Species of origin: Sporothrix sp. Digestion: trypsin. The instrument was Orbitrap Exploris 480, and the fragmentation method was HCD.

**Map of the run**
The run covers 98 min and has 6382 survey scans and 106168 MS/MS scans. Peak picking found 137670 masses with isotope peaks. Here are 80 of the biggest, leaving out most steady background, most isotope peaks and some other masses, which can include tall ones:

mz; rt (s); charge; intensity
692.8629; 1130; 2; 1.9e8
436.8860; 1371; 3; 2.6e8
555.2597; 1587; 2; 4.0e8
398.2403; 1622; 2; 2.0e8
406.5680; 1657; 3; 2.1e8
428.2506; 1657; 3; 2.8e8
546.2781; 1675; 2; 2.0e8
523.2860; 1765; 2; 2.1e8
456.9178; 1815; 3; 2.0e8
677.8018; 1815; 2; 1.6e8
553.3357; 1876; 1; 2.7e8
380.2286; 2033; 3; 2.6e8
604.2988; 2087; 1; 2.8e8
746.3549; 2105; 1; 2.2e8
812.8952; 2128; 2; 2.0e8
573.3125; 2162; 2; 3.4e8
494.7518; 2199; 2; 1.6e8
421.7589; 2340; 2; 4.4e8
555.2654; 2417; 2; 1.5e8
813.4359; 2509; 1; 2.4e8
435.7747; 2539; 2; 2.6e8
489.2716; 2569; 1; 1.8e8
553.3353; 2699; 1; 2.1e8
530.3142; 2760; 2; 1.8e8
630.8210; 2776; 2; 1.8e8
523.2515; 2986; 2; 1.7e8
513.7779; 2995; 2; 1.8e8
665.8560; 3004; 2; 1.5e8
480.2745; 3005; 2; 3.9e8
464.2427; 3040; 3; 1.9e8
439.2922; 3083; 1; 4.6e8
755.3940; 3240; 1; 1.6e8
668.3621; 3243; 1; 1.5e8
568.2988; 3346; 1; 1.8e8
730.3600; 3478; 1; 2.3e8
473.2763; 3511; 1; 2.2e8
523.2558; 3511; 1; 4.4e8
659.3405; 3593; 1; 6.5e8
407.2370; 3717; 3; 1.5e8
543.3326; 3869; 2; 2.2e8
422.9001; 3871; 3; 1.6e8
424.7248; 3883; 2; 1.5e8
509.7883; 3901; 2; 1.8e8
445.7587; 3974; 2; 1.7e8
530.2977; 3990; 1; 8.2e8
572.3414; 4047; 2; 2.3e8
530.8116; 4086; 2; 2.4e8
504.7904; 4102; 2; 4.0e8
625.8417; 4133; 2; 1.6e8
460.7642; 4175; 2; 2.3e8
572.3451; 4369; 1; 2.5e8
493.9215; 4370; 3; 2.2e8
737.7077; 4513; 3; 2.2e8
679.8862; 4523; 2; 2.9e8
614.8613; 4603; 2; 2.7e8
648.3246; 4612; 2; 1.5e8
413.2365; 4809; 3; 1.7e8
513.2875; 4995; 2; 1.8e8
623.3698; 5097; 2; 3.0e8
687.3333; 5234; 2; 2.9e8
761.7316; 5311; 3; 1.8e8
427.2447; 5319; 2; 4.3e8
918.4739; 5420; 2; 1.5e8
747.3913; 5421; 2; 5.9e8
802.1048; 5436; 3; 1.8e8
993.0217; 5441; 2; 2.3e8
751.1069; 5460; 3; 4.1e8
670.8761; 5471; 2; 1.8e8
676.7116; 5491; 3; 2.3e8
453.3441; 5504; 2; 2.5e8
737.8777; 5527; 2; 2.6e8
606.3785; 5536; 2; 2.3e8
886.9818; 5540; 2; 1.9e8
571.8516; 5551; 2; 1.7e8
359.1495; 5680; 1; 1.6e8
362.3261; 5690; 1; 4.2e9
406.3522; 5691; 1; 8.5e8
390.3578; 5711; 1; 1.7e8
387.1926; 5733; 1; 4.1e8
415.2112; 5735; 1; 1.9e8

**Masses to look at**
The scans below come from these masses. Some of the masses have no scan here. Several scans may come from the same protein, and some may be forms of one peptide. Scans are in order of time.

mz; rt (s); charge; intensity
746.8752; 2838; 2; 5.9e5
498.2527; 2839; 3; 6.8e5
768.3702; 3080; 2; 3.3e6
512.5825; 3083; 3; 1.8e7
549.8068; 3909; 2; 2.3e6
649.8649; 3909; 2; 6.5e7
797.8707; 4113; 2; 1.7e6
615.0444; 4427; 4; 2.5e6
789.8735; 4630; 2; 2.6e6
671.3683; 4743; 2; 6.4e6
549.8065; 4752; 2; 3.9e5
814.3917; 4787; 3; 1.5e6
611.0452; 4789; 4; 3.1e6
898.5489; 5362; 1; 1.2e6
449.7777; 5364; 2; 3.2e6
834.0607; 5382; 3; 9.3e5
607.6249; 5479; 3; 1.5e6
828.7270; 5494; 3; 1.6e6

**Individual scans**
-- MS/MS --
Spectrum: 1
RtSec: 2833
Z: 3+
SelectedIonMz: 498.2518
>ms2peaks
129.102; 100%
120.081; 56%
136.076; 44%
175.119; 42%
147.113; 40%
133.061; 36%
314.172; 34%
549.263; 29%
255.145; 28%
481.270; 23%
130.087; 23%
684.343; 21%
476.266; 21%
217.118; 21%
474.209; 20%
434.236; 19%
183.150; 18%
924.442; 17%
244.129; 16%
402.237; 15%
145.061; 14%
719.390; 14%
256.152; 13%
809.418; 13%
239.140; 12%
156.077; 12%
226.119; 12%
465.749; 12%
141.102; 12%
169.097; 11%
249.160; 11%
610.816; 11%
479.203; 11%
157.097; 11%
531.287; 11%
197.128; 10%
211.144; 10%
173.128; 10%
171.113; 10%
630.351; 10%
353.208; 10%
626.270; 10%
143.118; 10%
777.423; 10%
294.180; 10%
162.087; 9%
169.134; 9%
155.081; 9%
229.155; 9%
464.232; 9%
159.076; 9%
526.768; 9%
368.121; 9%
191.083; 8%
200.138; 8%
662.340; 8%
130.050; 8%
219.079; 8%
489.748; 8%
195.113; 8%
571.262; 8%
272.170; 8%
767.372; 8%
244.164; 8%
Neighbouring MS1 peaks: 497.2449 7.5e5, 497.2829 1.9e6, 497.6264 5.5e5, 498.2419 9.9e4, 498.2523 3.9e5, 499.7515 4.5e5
Assignments:
175.119: y1
434.236: y4
549.263: y5
662.340: y6
809.418: y7
924.442: y8
526.768: y9++
610.816: y11++
145.061: b2
464.232: b9-NH3++
120.081: F immonium
Hits:
1. SGQPAKDFIDSATR (99%)

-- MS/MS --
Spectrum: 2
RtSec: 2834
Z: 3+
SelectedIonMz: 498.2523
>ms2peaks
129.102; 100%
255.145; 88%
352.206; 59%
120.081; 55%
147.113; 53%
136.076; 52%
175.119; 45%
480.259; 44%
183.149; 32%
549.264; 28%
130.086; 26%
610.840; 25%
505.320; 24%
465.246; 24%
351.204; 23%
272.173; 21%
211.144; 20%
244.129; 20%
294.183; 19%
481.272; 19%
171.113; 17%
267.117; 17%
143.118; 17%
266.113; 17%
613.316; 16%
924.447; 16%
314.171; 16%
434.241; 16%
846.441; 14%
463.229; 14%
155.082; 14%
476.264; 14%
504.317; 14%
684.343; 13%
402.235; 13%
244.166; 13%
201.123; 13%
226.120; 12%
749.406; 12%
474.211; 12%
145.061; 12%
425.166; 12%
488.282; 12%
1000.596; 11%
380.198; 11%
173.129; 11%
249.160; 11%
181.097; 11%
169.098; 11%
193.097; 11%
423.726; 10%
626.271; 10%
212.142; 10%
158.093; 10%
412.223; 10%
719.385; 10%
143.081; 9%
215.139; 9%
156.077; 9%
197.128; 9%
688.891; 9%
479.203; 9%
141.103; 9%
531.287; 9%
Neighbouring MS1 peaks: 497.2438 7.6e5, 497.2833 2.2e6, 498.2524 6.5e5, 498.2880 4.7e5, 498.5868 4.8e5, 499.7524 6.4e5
The same precursor as scan 1 and at about the same time. Recurring here: scan 1's b2, y1, y4, y5 and y8.
Assignments:
175.119: y1
434.241: y4
549.264: y5
924.447: y8
145.061: b2
684.343: b7
158.093: y1-NH3
120.081: F immonium
Hits:
1. SGQPAKDFIDSATR (80%)

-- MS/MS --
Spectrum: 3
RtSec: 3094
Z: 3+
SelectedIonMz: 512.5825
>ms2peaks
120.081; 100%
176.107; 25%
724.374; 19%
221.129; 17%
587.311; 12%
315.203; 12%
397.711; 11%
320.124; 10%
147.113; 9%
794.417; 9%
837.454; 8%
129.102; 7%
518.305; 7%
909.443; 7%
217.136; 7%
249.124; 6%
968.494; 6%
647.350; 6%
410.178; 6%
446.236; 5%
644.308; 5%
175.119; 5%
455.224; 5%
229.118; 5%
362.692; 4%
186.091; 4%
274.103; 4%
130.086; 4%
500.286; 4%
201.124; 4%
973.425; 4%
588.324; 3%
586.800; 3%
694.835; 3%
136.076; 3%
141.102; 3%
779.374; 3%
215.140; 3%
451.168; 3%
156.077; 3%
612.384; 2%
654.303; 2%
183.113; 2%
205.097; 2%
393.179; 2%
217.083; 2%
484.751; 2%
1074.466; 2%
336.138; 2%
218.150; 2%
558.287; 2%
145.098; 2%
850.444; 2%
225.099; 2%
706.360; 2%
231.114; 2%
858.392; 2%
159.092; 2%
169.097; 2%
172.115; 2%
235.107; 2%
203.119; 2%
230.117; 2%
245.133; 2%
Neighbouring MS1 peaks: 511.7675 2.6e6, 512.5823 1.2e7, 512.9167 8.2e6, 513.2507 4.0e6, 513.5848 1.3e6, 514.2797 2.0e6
Assignments:
147.113: y1
218.150: y2
315.203: y3
500.286: y5
587.311: y6
724.374: y7
362.692: y7++
837.454: y8
968.494: y9
484.751: y9++
558.287: y10++
586.800: y11++
644.308: y12++
694.835: y13++
249.124: b2
129.102: y1-H2O
130.086: y1-NH3
201.124: y2-NH3
706.360: y7-H2O
231.114: b2-H2O
221.129: a2
141.102: int. PA-CO
169.097: int. PA
205.097: int. GF
217.083: int. TD
217.136: int. MI-CO
225.099: int. HS
245.133: int. MI
274.103: int. TDG
320.124: int. DGF
336.138: int. GFM
410.178: int. HSGQ
451.168: int. DGFM
120.081: F immonium
Hits:
1. FTDGFMIHSGQPAK (99%)

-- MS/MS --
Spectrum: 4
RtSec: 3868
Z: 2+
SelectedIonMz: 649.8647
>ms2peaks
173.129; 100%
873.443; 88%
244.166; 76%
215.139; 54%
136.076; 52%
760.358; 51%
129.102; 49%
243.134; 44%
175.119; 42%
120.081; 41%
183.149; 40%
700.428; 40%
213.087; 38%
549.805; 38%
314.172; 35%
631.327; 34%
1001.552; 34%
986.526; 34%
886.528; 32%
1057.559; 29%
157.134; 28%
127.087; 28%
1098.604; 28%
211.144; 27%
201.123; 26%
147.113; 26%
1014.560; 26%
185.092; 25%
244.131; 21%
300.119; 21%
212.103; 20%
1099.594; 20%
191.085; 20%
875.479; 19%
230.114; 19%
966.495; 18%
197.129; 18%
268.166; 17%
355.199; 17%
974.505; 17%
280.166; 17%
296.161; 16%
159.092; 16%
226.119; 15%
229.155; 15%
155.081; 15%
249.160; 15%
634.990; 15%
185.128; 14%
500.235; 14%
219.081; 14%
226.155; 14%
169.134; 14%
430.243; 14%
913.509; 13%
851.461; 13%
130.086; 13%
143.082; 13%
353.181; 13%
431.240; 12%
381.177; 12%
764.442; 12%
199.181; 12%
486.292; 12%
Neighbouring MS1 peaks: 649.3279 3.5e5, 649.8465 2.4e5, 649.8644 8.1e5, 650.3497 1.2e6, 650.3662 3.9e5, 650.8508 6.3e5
Assignments:
147.113: y1
244.166: y2
486.292: y4
700.428: y6
886.528: y8
1001.552: y9
1098.604: y10
549.805: y10++
201.123: b2
500.235: b5
129.102: y1-H2O
130.086: y1-NH3
226.155: y2-H2O
355.199: y3-H2O
280.166: b3-H2O
173.129: a2
300.119: int. PDS
Hits:
1. SLPDSVTIIEPK (99%)
Likely interfering peptide: ELALLEAEQQR/2 at m/z 650.35, with y1 175.119, b2 243.134, b3 314.172, y6 760.358, y7 873.443, y8 986.526, y9 1057.559

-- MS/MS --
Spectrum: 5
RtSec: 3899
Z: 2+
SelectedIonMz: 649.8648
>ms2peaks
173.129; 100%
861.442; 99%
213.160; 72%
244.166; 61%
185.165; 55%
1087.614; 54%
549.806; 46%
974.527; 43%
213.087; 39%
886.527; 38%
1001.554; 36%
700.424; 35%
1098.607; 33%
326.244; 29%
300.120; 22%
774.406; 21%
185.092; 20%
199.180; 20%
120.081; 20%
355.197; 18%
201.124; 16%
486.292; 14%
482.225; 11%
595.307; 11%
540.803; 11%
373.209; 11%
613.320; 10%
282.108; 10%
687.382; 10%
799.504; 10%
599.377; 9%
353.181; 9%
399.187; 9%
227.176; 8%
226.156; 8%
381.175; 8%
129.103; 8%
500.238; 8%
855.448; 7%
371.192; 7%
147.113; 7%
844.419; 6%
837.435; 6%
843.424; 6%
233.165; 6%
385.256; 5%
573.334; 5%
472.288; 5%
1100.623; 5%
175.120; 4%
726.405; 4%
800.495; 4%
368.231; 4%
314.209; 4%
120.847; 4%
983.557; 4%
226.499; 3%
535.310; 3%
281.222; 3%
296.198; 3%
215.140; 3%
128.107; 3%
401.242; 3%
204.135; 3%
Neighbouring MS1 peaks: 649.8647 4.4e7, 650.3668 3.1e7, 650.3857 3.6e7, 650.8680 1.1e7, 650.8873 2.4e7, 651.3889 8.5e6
Same precursor as scan 4. The peaks in common include that scan's y1, y2, y4, y6, y8, y9, y10 and y10++.
Assignments:
147.113: y1
244.166: y2
373.209: y3
486.292: y4
599.377: y5
700.424: y6
886.527: y8
1001.554: y9
1098.607: y10
549.806: y10++
201.124: b2
500.238: b5
129.103: y1-H2O
226.156: y2-H2O
355.197: y3-H2O
540.803: y10-H2O++
482.225: b5-H2O
173.129: a2
185.092: int. PD-CO
199.180: int. II-CO
213.087: int. PD
215.140: int. TI
227.176: int. II
282.108: int. PDS-H2O
296.198: int. VTI-H2O
300.120: int. PDS
314.209: int. VTI
399.187: int. PDSV
401.242: int. SVTI
613.320: int. PDSVTI
Hits:
1. SLPDSVTIIEPK (99%)

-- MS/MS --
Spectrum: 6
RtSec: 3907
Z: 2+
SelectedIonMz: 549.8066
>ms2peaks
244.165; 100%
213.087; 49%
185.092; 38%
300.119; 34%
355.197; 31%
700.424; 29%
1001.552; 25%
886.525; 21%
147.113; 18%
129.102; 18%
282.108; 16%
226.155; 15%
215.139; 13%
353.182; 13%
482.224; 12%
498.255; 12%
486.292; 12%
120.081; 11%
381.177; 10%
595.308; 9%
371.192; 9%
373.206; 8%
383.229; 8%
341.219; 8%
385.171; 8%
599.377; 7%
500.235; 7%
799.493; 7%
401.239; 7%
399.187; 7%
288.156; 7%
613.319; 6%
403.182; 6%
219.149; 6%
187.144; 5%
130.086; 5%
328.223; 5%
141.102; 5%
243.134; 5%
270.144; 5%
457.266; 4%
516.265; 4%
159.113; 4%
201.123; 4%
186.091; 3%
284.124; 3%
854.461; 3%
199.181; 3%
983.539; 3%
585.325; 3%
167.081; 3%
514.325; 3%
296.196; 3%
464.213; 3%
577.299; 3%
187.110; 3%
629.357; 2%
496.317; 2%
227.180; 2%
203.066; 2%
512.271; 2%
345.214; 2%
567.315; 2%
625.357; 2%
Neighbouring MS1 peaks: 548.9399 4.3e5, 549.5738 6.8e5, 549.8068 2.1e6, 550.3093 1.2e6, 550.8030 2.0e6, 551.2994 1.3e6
Against scan 4, this peptide measures about 200.12 Da lighter. The two peak together, so the shorter may have broken off the longer in the ion source. The peaks in common include scan 4's y1, y2, y4, y6, y8 and y9. Shifted by that mass: scan 4's b5 to 300.119 (b3 here).
Assignments:
147.113: y1
244.165: y2
373.206: y3
486.292: y4
599.377: y5
700.424: y6
799.493: y7
886.525: y8
1001.552: y9
213.087: b2
300.119: b3
399.187: b4
500.235: b5
613.319: b6
129.102: y1-H2O
130.086: y1-NH3
226.155: y2-H2O
355.197: y3-H2O
983.539: y9-H2O
282.108: b3-H2O
381.177: b4-H2O
482.224: b5-H2O
595.308: b6-H2O
185.092: a2
371.192: a4
585.325: a6
159.113: int. SV-CO
187.110: int. SV
187.144: int. TI-CO
201.123: int. VT
203.066: int. DS
215.139: int. TI
243.134: int. IE
270.144: int. SVT-H2O
288.156: int. SVT
328.223: int. TII
401.239: int. SVTI
403.182: int. DSVT
457.266: int. TIIE
Hits:
1. PDSVTIIEPK (99%)

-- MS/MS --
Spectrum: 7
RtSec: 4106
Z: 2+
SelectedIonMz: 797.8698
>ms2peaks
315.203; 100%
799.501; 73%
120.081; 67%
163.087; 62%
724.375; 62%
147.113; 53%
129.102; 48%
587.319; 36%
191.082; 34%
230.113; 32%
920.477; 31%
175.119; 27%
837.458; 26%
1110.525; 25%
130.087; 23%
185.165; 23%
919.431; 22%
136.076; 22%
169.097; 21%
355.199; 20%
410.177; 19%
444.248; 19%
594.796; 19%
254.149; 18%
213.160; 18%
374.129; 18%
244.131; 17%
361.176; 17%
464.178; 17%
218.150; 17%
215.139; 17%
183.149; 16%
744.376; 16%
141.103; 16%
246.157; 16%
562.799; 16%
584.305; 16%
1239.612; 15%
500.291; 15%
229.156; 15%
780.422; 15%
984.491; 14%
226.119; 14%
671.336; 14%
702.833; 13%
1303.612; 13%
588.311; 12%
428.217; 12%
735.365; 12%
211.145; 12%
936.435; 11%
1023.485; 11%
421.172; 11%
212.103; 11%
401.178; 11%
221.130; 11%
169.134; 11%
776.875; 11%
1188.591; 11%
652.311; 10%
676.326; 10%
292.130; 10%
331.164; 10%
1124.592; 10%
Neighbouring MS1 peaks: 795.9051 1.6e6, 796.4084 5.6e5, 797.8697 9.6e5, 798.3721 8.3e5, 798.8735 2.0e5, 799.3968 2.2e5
Compared with scan 3, the neutral mass is about 59.00 Da heavier. Shared peaks include that scan's y1, y2, y3, y6, y7 and y8.
Assignments:
147.113: y1
218.150: y2
315.203: y3
587.319: y6
724.375: y7
837.458: y8
984.491: y9
1188.591: y11
594.796: y11++
1303.612: y12
652.311: y12++
702.833: y13++
191.082: b1
292.130: b2
464.178: b4
129.102: y1-H2O
130.087: y1-NH3
1124.592: y11-CH4SO
562.799: y11-CH4SO++
1239.612: y12-CH4SO
163.087: a1
141.103: int. PA-CO
169.097: int. PA
226.119: int. QP
410.177: int. HSGQ
421.172: int. TDGF
120.081: F immonium
Hits:
1. [Carbamyl]-FTDGFM[Oxidation]IHSGQPAK (90%)

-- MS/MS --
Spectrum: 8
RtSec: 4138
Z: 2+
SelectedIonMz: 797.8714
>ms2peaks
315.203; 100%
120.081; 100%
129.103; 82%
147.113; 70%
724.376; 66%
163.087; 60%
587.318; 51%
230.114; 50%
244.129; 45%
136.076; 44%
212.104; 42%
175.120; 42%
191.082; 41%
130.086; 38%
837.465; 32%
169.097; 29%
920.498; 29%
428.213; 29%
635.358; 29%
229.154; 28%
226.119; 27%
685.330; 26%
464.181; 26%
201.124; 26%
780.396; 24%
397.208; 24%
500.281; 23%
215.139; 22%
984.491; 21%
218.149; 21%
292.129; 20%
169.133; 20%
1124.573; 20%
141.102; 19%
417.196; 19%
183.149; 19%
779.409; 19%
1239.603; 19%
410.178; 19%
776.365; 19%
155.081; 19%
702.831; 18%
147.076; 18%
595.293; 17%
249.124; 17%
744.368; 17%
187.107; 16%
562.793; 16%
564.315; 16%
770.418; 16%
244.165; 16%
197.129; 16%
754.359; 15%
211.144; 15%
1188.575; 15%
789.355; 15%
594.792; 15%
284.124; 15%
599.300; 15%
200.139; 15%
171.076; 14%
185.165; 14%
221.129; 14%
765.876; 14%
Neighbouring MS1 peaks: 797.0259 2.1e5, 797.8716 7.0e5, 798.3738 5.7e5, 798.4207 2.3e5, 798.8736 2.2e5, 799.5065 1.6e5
Same precursor as scan 7. The peaks in common include scan 7's y3, y6, y7, y8, y9, y11, y11++ and y13++.
Assignments:
147.113: y1
218.149: y2
315.203: y3
500.281: y5
587.318: y6
724.376: y7
837.465: y8
984.491: y9
1188.575: y11
594.792: y11++
702.831: y13++
191.082: b1
292.129: b2
464.181: b4
129.103: y1-H2O
130.086: y1-NH3
200.139: y2-H2O
201.124: y2-NH3
920.498: y9-CH4SO
562.793: y11-CH4SO++
1239.603: y12-CH4SO
163.087: a1
789.355: prec-NH3++
141.102: int. PA-CO
169.097: int. PA
226.119: int. QP
410.178: int. HSGQ
120.081: F immonium
595.293: y11++ 13C
Hits:
1. [Carbamyl]-FTDGFM[Oxidation]IHSGQPAK (90%)

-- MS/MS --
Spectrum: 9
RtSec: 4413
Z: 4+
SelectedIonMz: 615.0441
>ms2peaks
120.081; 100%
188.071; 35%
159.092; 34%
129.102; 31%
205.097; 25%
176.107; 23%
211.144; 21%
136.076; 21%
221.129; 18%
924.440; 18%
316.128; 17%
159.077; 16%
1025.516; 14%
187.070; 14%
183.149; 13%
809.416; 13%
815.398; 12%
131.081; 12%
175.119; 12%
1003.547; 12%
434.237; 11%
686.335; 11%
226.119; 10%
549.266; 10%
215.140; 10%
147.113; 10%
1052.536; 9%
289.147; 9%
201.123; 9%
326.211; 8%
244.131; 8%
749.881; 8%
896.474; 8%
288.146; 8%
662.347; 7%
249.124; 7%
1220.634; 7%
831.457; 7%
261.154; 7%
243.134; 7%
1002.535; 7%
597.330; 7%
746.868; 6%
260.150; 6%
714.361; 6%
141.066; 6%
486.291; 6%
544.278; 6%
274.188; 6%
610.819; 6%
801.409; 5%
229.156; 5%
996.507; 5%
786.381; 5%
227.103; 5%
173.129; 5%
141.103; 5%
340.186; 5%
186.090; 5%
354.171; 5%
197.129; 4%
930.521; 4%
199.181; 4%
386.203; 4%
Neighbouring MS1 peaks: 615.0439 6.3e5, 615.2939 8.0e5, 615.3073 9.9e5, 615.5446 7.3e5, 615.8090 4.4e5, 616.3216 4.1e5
Compared with scan 1, this peptide measures about 964.41 Da heavier. Shared peaks include scan 1's y1, y4, y5, y6, y7, y8 and y11++.
Assignments:
175.119: y1
434.237: y4
549.266: y5
662.347: y6
809.416: y7
924.440: y8
1052.536: y9
1220.634: y11
610.819: y11++
746.868: y14++
815.398: y15++
249.124: b2
221.129: a2
120.081: F immonium
Hits:
1. FTDGFM[Oxidation]IHSGQPAKDFIDSATR (99%)

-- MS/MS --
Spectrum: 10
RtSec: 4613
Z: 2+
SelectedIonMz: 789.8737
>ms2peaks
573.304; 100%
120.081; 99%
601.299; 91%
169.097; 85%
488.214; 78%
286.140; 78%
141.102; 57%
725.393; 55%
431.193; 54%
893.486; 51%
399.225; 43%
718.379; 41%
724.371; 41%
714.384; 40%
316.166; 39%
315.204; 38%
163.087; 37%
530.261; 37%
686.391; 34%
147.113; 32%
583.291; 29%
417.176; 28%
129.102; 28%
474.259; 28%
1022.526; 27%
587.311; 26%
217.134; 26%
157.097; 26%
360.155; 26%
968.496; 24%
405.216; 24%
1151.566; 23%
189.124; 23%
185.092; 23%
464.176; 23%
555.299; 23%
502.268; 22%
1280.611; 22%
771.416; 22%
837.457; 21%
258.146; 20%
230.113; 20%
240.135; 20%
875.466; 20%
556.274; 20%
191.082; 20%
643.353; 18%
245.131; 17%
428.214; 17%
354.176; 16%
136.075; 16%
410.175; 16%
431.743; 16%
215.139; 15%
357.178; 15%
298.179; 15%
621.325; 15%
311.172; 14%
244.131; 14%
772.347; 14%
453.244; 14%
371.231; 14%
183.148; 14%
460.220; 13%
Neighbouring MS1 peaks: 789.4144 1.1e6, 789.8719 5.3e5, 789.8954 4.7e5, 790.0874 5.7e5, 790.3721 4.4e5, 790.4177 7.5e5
Compared with scan 7, the neutral mass is about 15.99 Da lighter. Recurring here: scan 7's b1, b4, y1, y3, y6, y7 and y8. Moved by the same mass: that scan's y9 to 968.496.
Assignments:
147.113: y1
315.204: y3
587.311: y6
724.371: y7
837.457: y8
968.496: y9
191.082: b1
464.176: b4
129.102: y1-H2O
298.179: y3-NH3
354.176: y7-NH3++
163.087: a1
120.081: F immonium
Hits:
1. [Carbamyl]-FTDGFMIHSGQPAK (90%)

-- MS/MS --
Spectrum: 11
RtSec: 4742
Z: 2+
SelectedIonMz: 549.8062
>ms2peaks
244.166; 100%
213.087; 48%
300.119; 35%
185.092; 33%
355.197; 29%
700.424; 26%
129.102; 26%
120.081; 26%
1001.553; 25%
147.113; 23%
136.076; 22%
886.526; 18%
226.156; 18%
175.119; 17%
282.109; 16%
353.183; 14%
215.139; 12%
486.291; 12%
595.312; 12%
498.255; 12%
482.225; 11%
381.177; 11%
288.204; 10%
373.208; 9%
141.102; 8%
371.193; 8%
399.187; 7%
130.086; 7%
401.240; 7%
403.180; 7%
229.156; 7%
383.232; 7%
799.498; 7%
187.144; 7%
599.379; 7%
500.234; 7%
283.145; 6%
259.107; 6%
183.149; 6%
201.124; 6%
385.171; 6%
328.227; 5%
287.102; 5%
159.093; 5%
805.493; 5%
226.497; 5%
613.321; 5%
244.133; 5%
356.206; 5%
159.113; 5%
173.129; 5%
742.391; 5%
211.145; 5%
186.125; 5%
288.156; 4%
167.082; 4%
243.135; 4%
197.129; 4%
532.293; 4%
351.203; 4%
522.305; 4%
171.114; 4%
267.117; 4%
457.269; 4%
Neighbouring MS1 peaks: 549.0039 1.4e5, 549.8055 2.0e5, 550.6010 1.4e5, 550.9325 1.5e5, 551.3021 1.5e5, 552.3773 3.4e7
The same precursor as scan 6, but 14 min later. Recurring here: that scan's y2, y3, y4, y5, y6, y7, y8 and y9.
Assignments:
147.113: y1
244.166: y2
373.208: y3
486.291: y4
599.379: y5
700.424: y6
799.498: y7
886.526: y8
1001.553: y9
213.087: b2
300.119: b3
399.187: b4
500.234: b5
613.321: b6
129.102: y1-H2O
130.086: y1-NH3
226.156: y2-H2O
355.197: y3-H2O
282.109: b3-H2O
381.177: b4-H2O
482.225: b5-H2O
595.312: b6-H2O
185.092: a2
371.193: a4
173.129: int. VT-CO
187.144: int. TI-CO
197.129: int. TI-H2O
201.124: int. VT
215.139: int. TI
243.135: int. IE
288.156: int. SVT
401.240: int. SVTI
403.180: int. DSVT
457.269: int. TIIE
Hits:
1. PDSVTIIEPK (99%)

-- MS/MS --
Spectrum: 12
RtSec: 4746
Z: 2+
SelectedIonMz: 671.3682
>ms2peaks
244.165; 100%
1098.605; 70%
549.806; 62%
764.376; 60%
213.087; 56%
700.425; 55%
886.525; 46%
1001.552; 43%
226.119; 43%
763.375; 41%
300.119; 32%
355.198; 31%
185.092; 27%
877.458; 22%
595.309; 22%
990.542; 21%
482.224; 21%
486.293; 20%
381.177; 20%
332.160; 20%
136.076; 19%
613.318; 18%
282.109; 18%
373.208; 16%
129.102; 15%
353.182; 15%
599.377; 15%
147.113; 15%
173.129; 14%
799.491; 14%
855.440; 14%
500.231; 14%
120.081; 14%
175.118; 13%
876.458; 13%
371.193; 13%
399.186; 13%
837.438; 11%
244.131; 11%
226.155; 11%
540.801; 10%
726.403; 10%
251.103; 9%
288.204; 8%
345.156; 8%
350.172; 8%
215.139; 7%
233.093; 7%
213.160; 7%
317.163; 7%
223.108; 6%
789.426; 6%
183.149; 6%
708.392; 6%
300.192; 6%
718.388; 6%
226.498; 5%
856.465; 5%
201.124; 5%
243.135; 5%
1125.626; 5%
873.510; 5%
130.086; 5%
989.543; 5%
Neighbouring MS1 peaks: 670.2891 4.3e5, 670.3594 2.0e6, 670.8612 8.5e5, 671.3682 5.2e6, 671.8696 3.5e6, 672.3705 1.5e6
Compared with scan 5, the neutral mass is about 43.01 Da heavier. The peaks in common include that scan's y3, y4, y5, y6, y8, y9, y10 and y10++. Shifted by that mass: scan 5's b2 to 244.131.
Assignments:
147.113: y1
244.165: y2
373.208: y3
486.293: y4
599.377: y5
700.425: y6
799.491: y7
886.525: y8
1001.552: y9
1098.605: y10
549.806: y10++
244.131: b2
129.102: y1-H2O
130.086: y1-NH3
226.155: y2-H2O
355.198: y3-H2O
540.801: y10-H2O++
226.119: b2-H2O
173.129: int. VT-CO
185.092: int. PD-CO
201.124: int. VT
213.087: int. PD
215.139: int. TI
243.135: int. IE
282.109: int. PDS-H2O
300.119: int. PDS
399.186: int. PDSV
613.318: int. PDSVTI
Hits:
1. [Carbamyl]-SLPDSVTIIEPK (85%)

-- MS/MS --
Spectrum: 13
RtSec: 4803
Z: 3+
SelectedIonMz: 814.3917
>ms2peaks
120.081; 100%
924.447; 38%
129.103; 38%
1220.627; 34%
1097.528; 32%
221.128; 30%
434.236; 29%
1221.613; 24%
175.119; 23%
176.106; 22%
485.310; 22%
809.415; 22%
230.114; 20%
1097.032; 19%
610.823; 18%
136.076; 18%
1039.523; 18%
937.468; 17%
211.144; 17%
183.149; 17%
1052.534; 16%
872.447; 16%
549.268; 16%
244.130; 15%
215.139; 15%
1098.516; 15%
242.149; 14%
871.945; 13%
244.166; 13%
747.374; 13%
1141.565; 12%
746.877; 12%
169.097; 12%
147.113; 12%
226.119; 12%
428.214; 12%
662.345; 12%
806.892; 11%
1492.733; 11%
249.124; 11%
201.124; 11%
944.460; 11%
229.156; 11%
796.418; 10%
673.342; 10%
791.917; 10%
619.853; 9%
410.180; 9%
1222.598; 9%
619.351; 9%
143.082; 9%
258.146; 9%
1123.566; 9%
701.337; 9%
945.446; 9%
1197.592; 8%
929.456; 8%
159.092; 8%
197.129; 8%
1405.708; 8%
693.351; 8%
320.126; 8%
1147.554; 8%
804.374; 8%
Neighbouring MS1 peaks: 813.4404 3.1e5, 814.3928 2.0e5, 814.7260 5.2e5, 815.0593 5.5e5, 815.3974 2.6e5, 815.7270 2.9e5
Relative to scan 9, this peptide measures about 15.99 Da lighter. Shared peaks include scan 9's y5, y6, y7, y8, y9, y11, y11++ and y14++.
Assignments:
175.119: y1
434.236: y4
549.268: y5
662.345: y6
809.415: y7
924.447: y8
1052.534: y9
1123.566: y10
1220.627: y11
610.823: y11++
1405.708: y13
1492.733: y14
746.877: y14++
871.945: y16++
937.468: y17++
1039.523: y19++
1097.032: y20++
1147.554: y21++
249.124: b2
806.892: y15-NH3++
221.128: a2
169.097: int. PA
226.119: int. QP
244.130: int. KD
320.126: int. DGF
410.180: int. HSGQ
120.081: F immonium
747.374: y14++ 13C
872.447: y16++ 13C
1097.528: y20++ 13C
Hits:
1. FTDGFMIHSGQPAKDFIDSATR (99%)

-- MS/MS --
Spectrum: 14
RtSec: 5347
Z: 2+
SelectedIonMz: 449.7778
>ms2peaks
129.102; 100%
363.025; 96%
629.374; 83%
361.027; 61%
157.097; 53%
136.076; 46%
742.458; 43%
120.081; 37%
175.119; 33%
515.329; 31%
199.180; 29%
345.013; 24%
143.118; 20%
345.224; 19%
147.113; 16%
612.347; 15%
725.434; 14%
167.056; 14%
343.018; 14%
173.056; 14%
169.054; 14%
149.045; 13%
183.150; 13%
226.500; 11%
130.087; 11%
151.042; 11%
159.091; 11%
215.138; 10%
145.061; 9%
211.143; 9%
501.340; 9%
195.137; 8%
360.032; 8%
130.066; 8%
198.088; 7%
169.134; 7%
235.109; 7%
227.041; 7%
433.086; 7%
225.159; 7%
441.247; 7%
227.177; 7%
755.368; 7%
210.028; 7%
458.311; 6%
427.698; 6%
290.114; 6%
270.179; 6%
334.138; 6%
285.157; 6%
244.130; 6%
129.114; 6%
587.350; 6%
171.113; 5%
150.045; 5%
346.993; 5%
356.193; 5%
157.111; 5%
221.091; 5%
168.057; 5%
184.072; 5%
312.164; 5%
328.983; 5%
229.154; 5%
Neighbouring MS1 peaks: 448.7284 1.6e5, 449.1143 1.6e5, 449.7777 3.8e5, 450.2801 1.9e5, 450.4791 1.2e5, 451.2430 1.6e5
Assignments:
175.119: y1
345.224: y3
458.311: y4
515.329: y5
629.374: y6
742.458: y7
157.097: b1
270.179: b2
441.247: b4
612.347: y6-NH3
725.434: y7-NH3
129.102: a1
285.157: int. LNG
356.193: int. NGLA
129.114: R immonium
Hits:
1. [Carbamyl]-LLNGLAVR (90%)

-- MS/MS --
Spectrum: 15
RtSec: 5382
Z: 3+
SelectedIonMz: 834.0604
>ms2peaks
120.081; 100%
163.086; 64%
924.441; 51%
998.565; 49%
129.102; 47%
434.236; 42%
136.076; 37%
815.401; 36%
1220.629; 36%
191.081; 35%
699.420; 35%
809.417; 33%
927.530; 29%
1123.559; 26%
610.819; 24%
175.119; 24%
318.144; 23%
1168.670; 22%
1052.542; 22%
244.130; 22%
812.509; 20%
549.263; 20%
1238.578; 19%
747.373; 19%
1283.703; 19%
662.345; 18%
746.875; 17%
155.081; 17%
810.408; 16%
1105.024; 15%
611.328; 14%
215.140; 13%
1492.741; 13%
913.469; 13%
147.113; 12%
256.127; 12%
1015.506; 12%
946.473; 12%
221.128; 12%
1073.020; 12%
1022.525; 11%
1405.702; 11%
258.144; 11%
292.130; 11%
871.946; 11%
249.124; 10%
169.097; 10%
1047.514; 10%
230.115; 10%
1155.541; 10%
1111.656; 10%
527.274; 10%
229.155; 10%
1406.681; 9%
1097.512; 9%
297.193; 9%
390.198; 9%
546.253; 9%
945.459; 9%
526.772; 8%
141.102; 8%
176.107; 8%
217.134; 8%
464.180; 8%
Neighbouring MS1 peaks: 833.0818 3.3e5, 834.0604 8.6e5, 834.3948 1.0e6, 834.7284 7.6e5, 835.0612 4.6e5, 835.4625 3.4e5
Compared with scan 9, the neutral mass is about 43.01 Da heavier. Shared peaks include scan 9's y6, y7, y8, y9, y11, y11++, y14++ and y15++. Shifted by that mass: scan 9's b2 to 292.130.
Assignments:
175.119: y1
434.236: y4
549.263: y5
662.345: y6
809.417: y7
924.441: y8
1052.542: y9
526.772: y9++
1220.629: y11
610.819: y11++
1405.702: y13
1492.741: y14
746.875: y14++
815.401: y15++
871.946: y16++
945.459: y17++
1047.514: y19++
1105.024: y20++
1155.541: y21++
191.081: b1
292.130: b2
464.180: b4
913.469: y17-CH4SO++
1015.506: y19-CH4SO++
1073.020: y20-CH4SO++
163.086: a1
141.102: int. PA-CO
169.097: int. PA
244.130: int. KD
297.193: int. PAK
120.081: F immonium
527.274: y9++ 13C
747.373: y14++ 13C
Hits:
1. [Carbamyl]-FTDGFM[Oxidation]IHSGQPAKDFIDSATR (85%)

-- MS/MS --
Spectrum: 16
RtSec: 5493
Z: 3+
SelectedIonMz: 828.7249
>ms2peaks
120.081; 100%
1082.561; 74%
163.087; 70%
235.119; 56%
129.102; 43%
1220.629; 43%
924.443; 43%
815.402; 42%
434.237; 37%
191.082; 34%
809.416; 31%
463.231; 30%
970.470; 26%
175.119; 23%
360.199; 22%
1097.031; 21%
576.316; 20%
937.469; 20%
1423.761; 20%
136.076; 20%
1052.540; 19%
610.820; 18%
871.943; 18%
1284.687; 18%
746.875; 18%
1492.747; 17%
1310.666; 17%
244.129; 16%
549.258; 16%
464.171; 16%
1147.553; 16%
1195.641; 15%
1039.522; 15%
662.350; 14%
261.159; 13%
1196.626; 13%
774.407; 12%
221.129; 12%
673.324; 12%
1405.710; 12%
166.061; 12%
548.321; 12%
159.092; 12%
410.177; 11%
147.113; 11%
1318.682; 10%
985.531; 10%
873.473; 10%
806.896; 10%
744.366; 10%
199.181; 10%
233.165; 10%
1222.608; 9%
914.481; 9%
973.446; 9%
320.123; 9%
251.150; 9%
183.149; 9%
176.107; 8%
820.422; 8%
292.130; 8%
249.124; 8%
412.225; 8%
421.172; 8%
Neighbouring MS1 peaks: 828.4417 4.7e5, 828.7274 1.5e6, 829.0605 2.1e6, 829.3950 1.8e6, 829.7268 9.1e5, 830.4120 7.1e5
Relative to scan 15, this peptide measures about 16.01 Da lighter. The peaks in common include scan 15's y9, y11, y11++, y13, y14, y14++, y15++ and y16++. Moved by the same mass, divided by the ion's charge: scan 15's y17++ to 937.469, y19++ to 1039.522, y20++ to 1097.031, y21++ to 1147.553.
Assignments:
175.119: y1
434.237: y4
549.258: y5
662.350: y6
809.416: y7
924.443: y8
1052.540: y9
1220.629: y11
610.820: y11++
1405.710: y13
1492.747: y14
746.875: y14++
815.402: y15++
871.943: y16++
937.469: y17++
1039.522: y19++
1097.031: y20++
1147.553: y21++
191.082: b1
292.130: b2
806.896: y15-NH3++
163.087: a1
233.165: int. FI-CO
244.129: int. KD
251.150: int. IH
261.159: int. FI
320.123: int. DGF
410.177: int. HSGQ
421.172: int. TDGF
120.081: F immonium
Hits:
1. [Carbamyl]-FTDGFMIHSGQPAKDFIDSATR (85%)

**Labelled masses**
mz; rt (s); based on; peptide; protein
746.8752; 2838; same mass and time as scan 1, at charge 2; SGQPAKDFIDSATR; RPS3
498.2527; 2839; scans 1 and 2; SGQPAKDFIDSATR; RPS3
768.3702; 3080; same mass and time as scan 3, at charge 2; FTDGFMIHSGQPAK; RPS3
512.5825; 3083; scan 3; FTDGFMIHSGQPAK; RPS3
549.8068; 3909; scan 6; PDSVTIIEPK; RPS3
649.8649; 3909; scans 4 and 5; SLPDSVTIIEPK; RPS3
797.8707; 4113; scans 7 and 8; [Carbamyl]-FTDGFM[Oxidation]IHSGQPAK; RPS3
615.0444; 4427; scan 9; FTDGFM[Oxidation]IHSGQPAKDFIDSATR; RPS3
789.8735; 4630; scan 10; [Carbamyl]-FTDGFMIHSGQPAK; RPS3
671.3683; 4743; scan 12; [Carbamyl]-SLPDSVTIIEPK; RPS3
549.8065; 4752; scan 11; PDSVTIIEPK; RPS3
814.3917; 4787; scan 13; FTDGFMIHSGQPAKDFIDSATR; RPS3
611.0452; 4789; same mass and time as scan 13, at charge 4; FTDGFMIHSGQPAKDFIDSATR; RPS3
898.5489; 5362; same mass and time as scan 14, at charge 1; [Carbamyl]-LLNGLAVR; RPS3
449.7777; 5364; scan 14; [Carbamyl]-LLNGLAVR; RPS3
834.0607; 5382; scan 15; [Carbamyl]-FTDGFM[Oxidation]IHSGQPAKDFIDSATR; RPS3
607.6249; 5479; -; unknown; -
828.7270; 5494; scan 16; [Carbamyl]-FTDGFMIHSGQPAKDFIDSATR; RPS3

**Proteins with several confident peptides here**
- Scans 1, 3, 4, 5, 6, 7, 8, 9, 10, 11, 12, 13, 14, 15 and 16: 6 peptides of 40S ribosomal protein S3 (RPS3, A0ABP0DY83, Sporothrix epigloea). These scans cover residues 112-119, 155-176 and 206-217 of its 375 residues. Scan 2 may belong here too.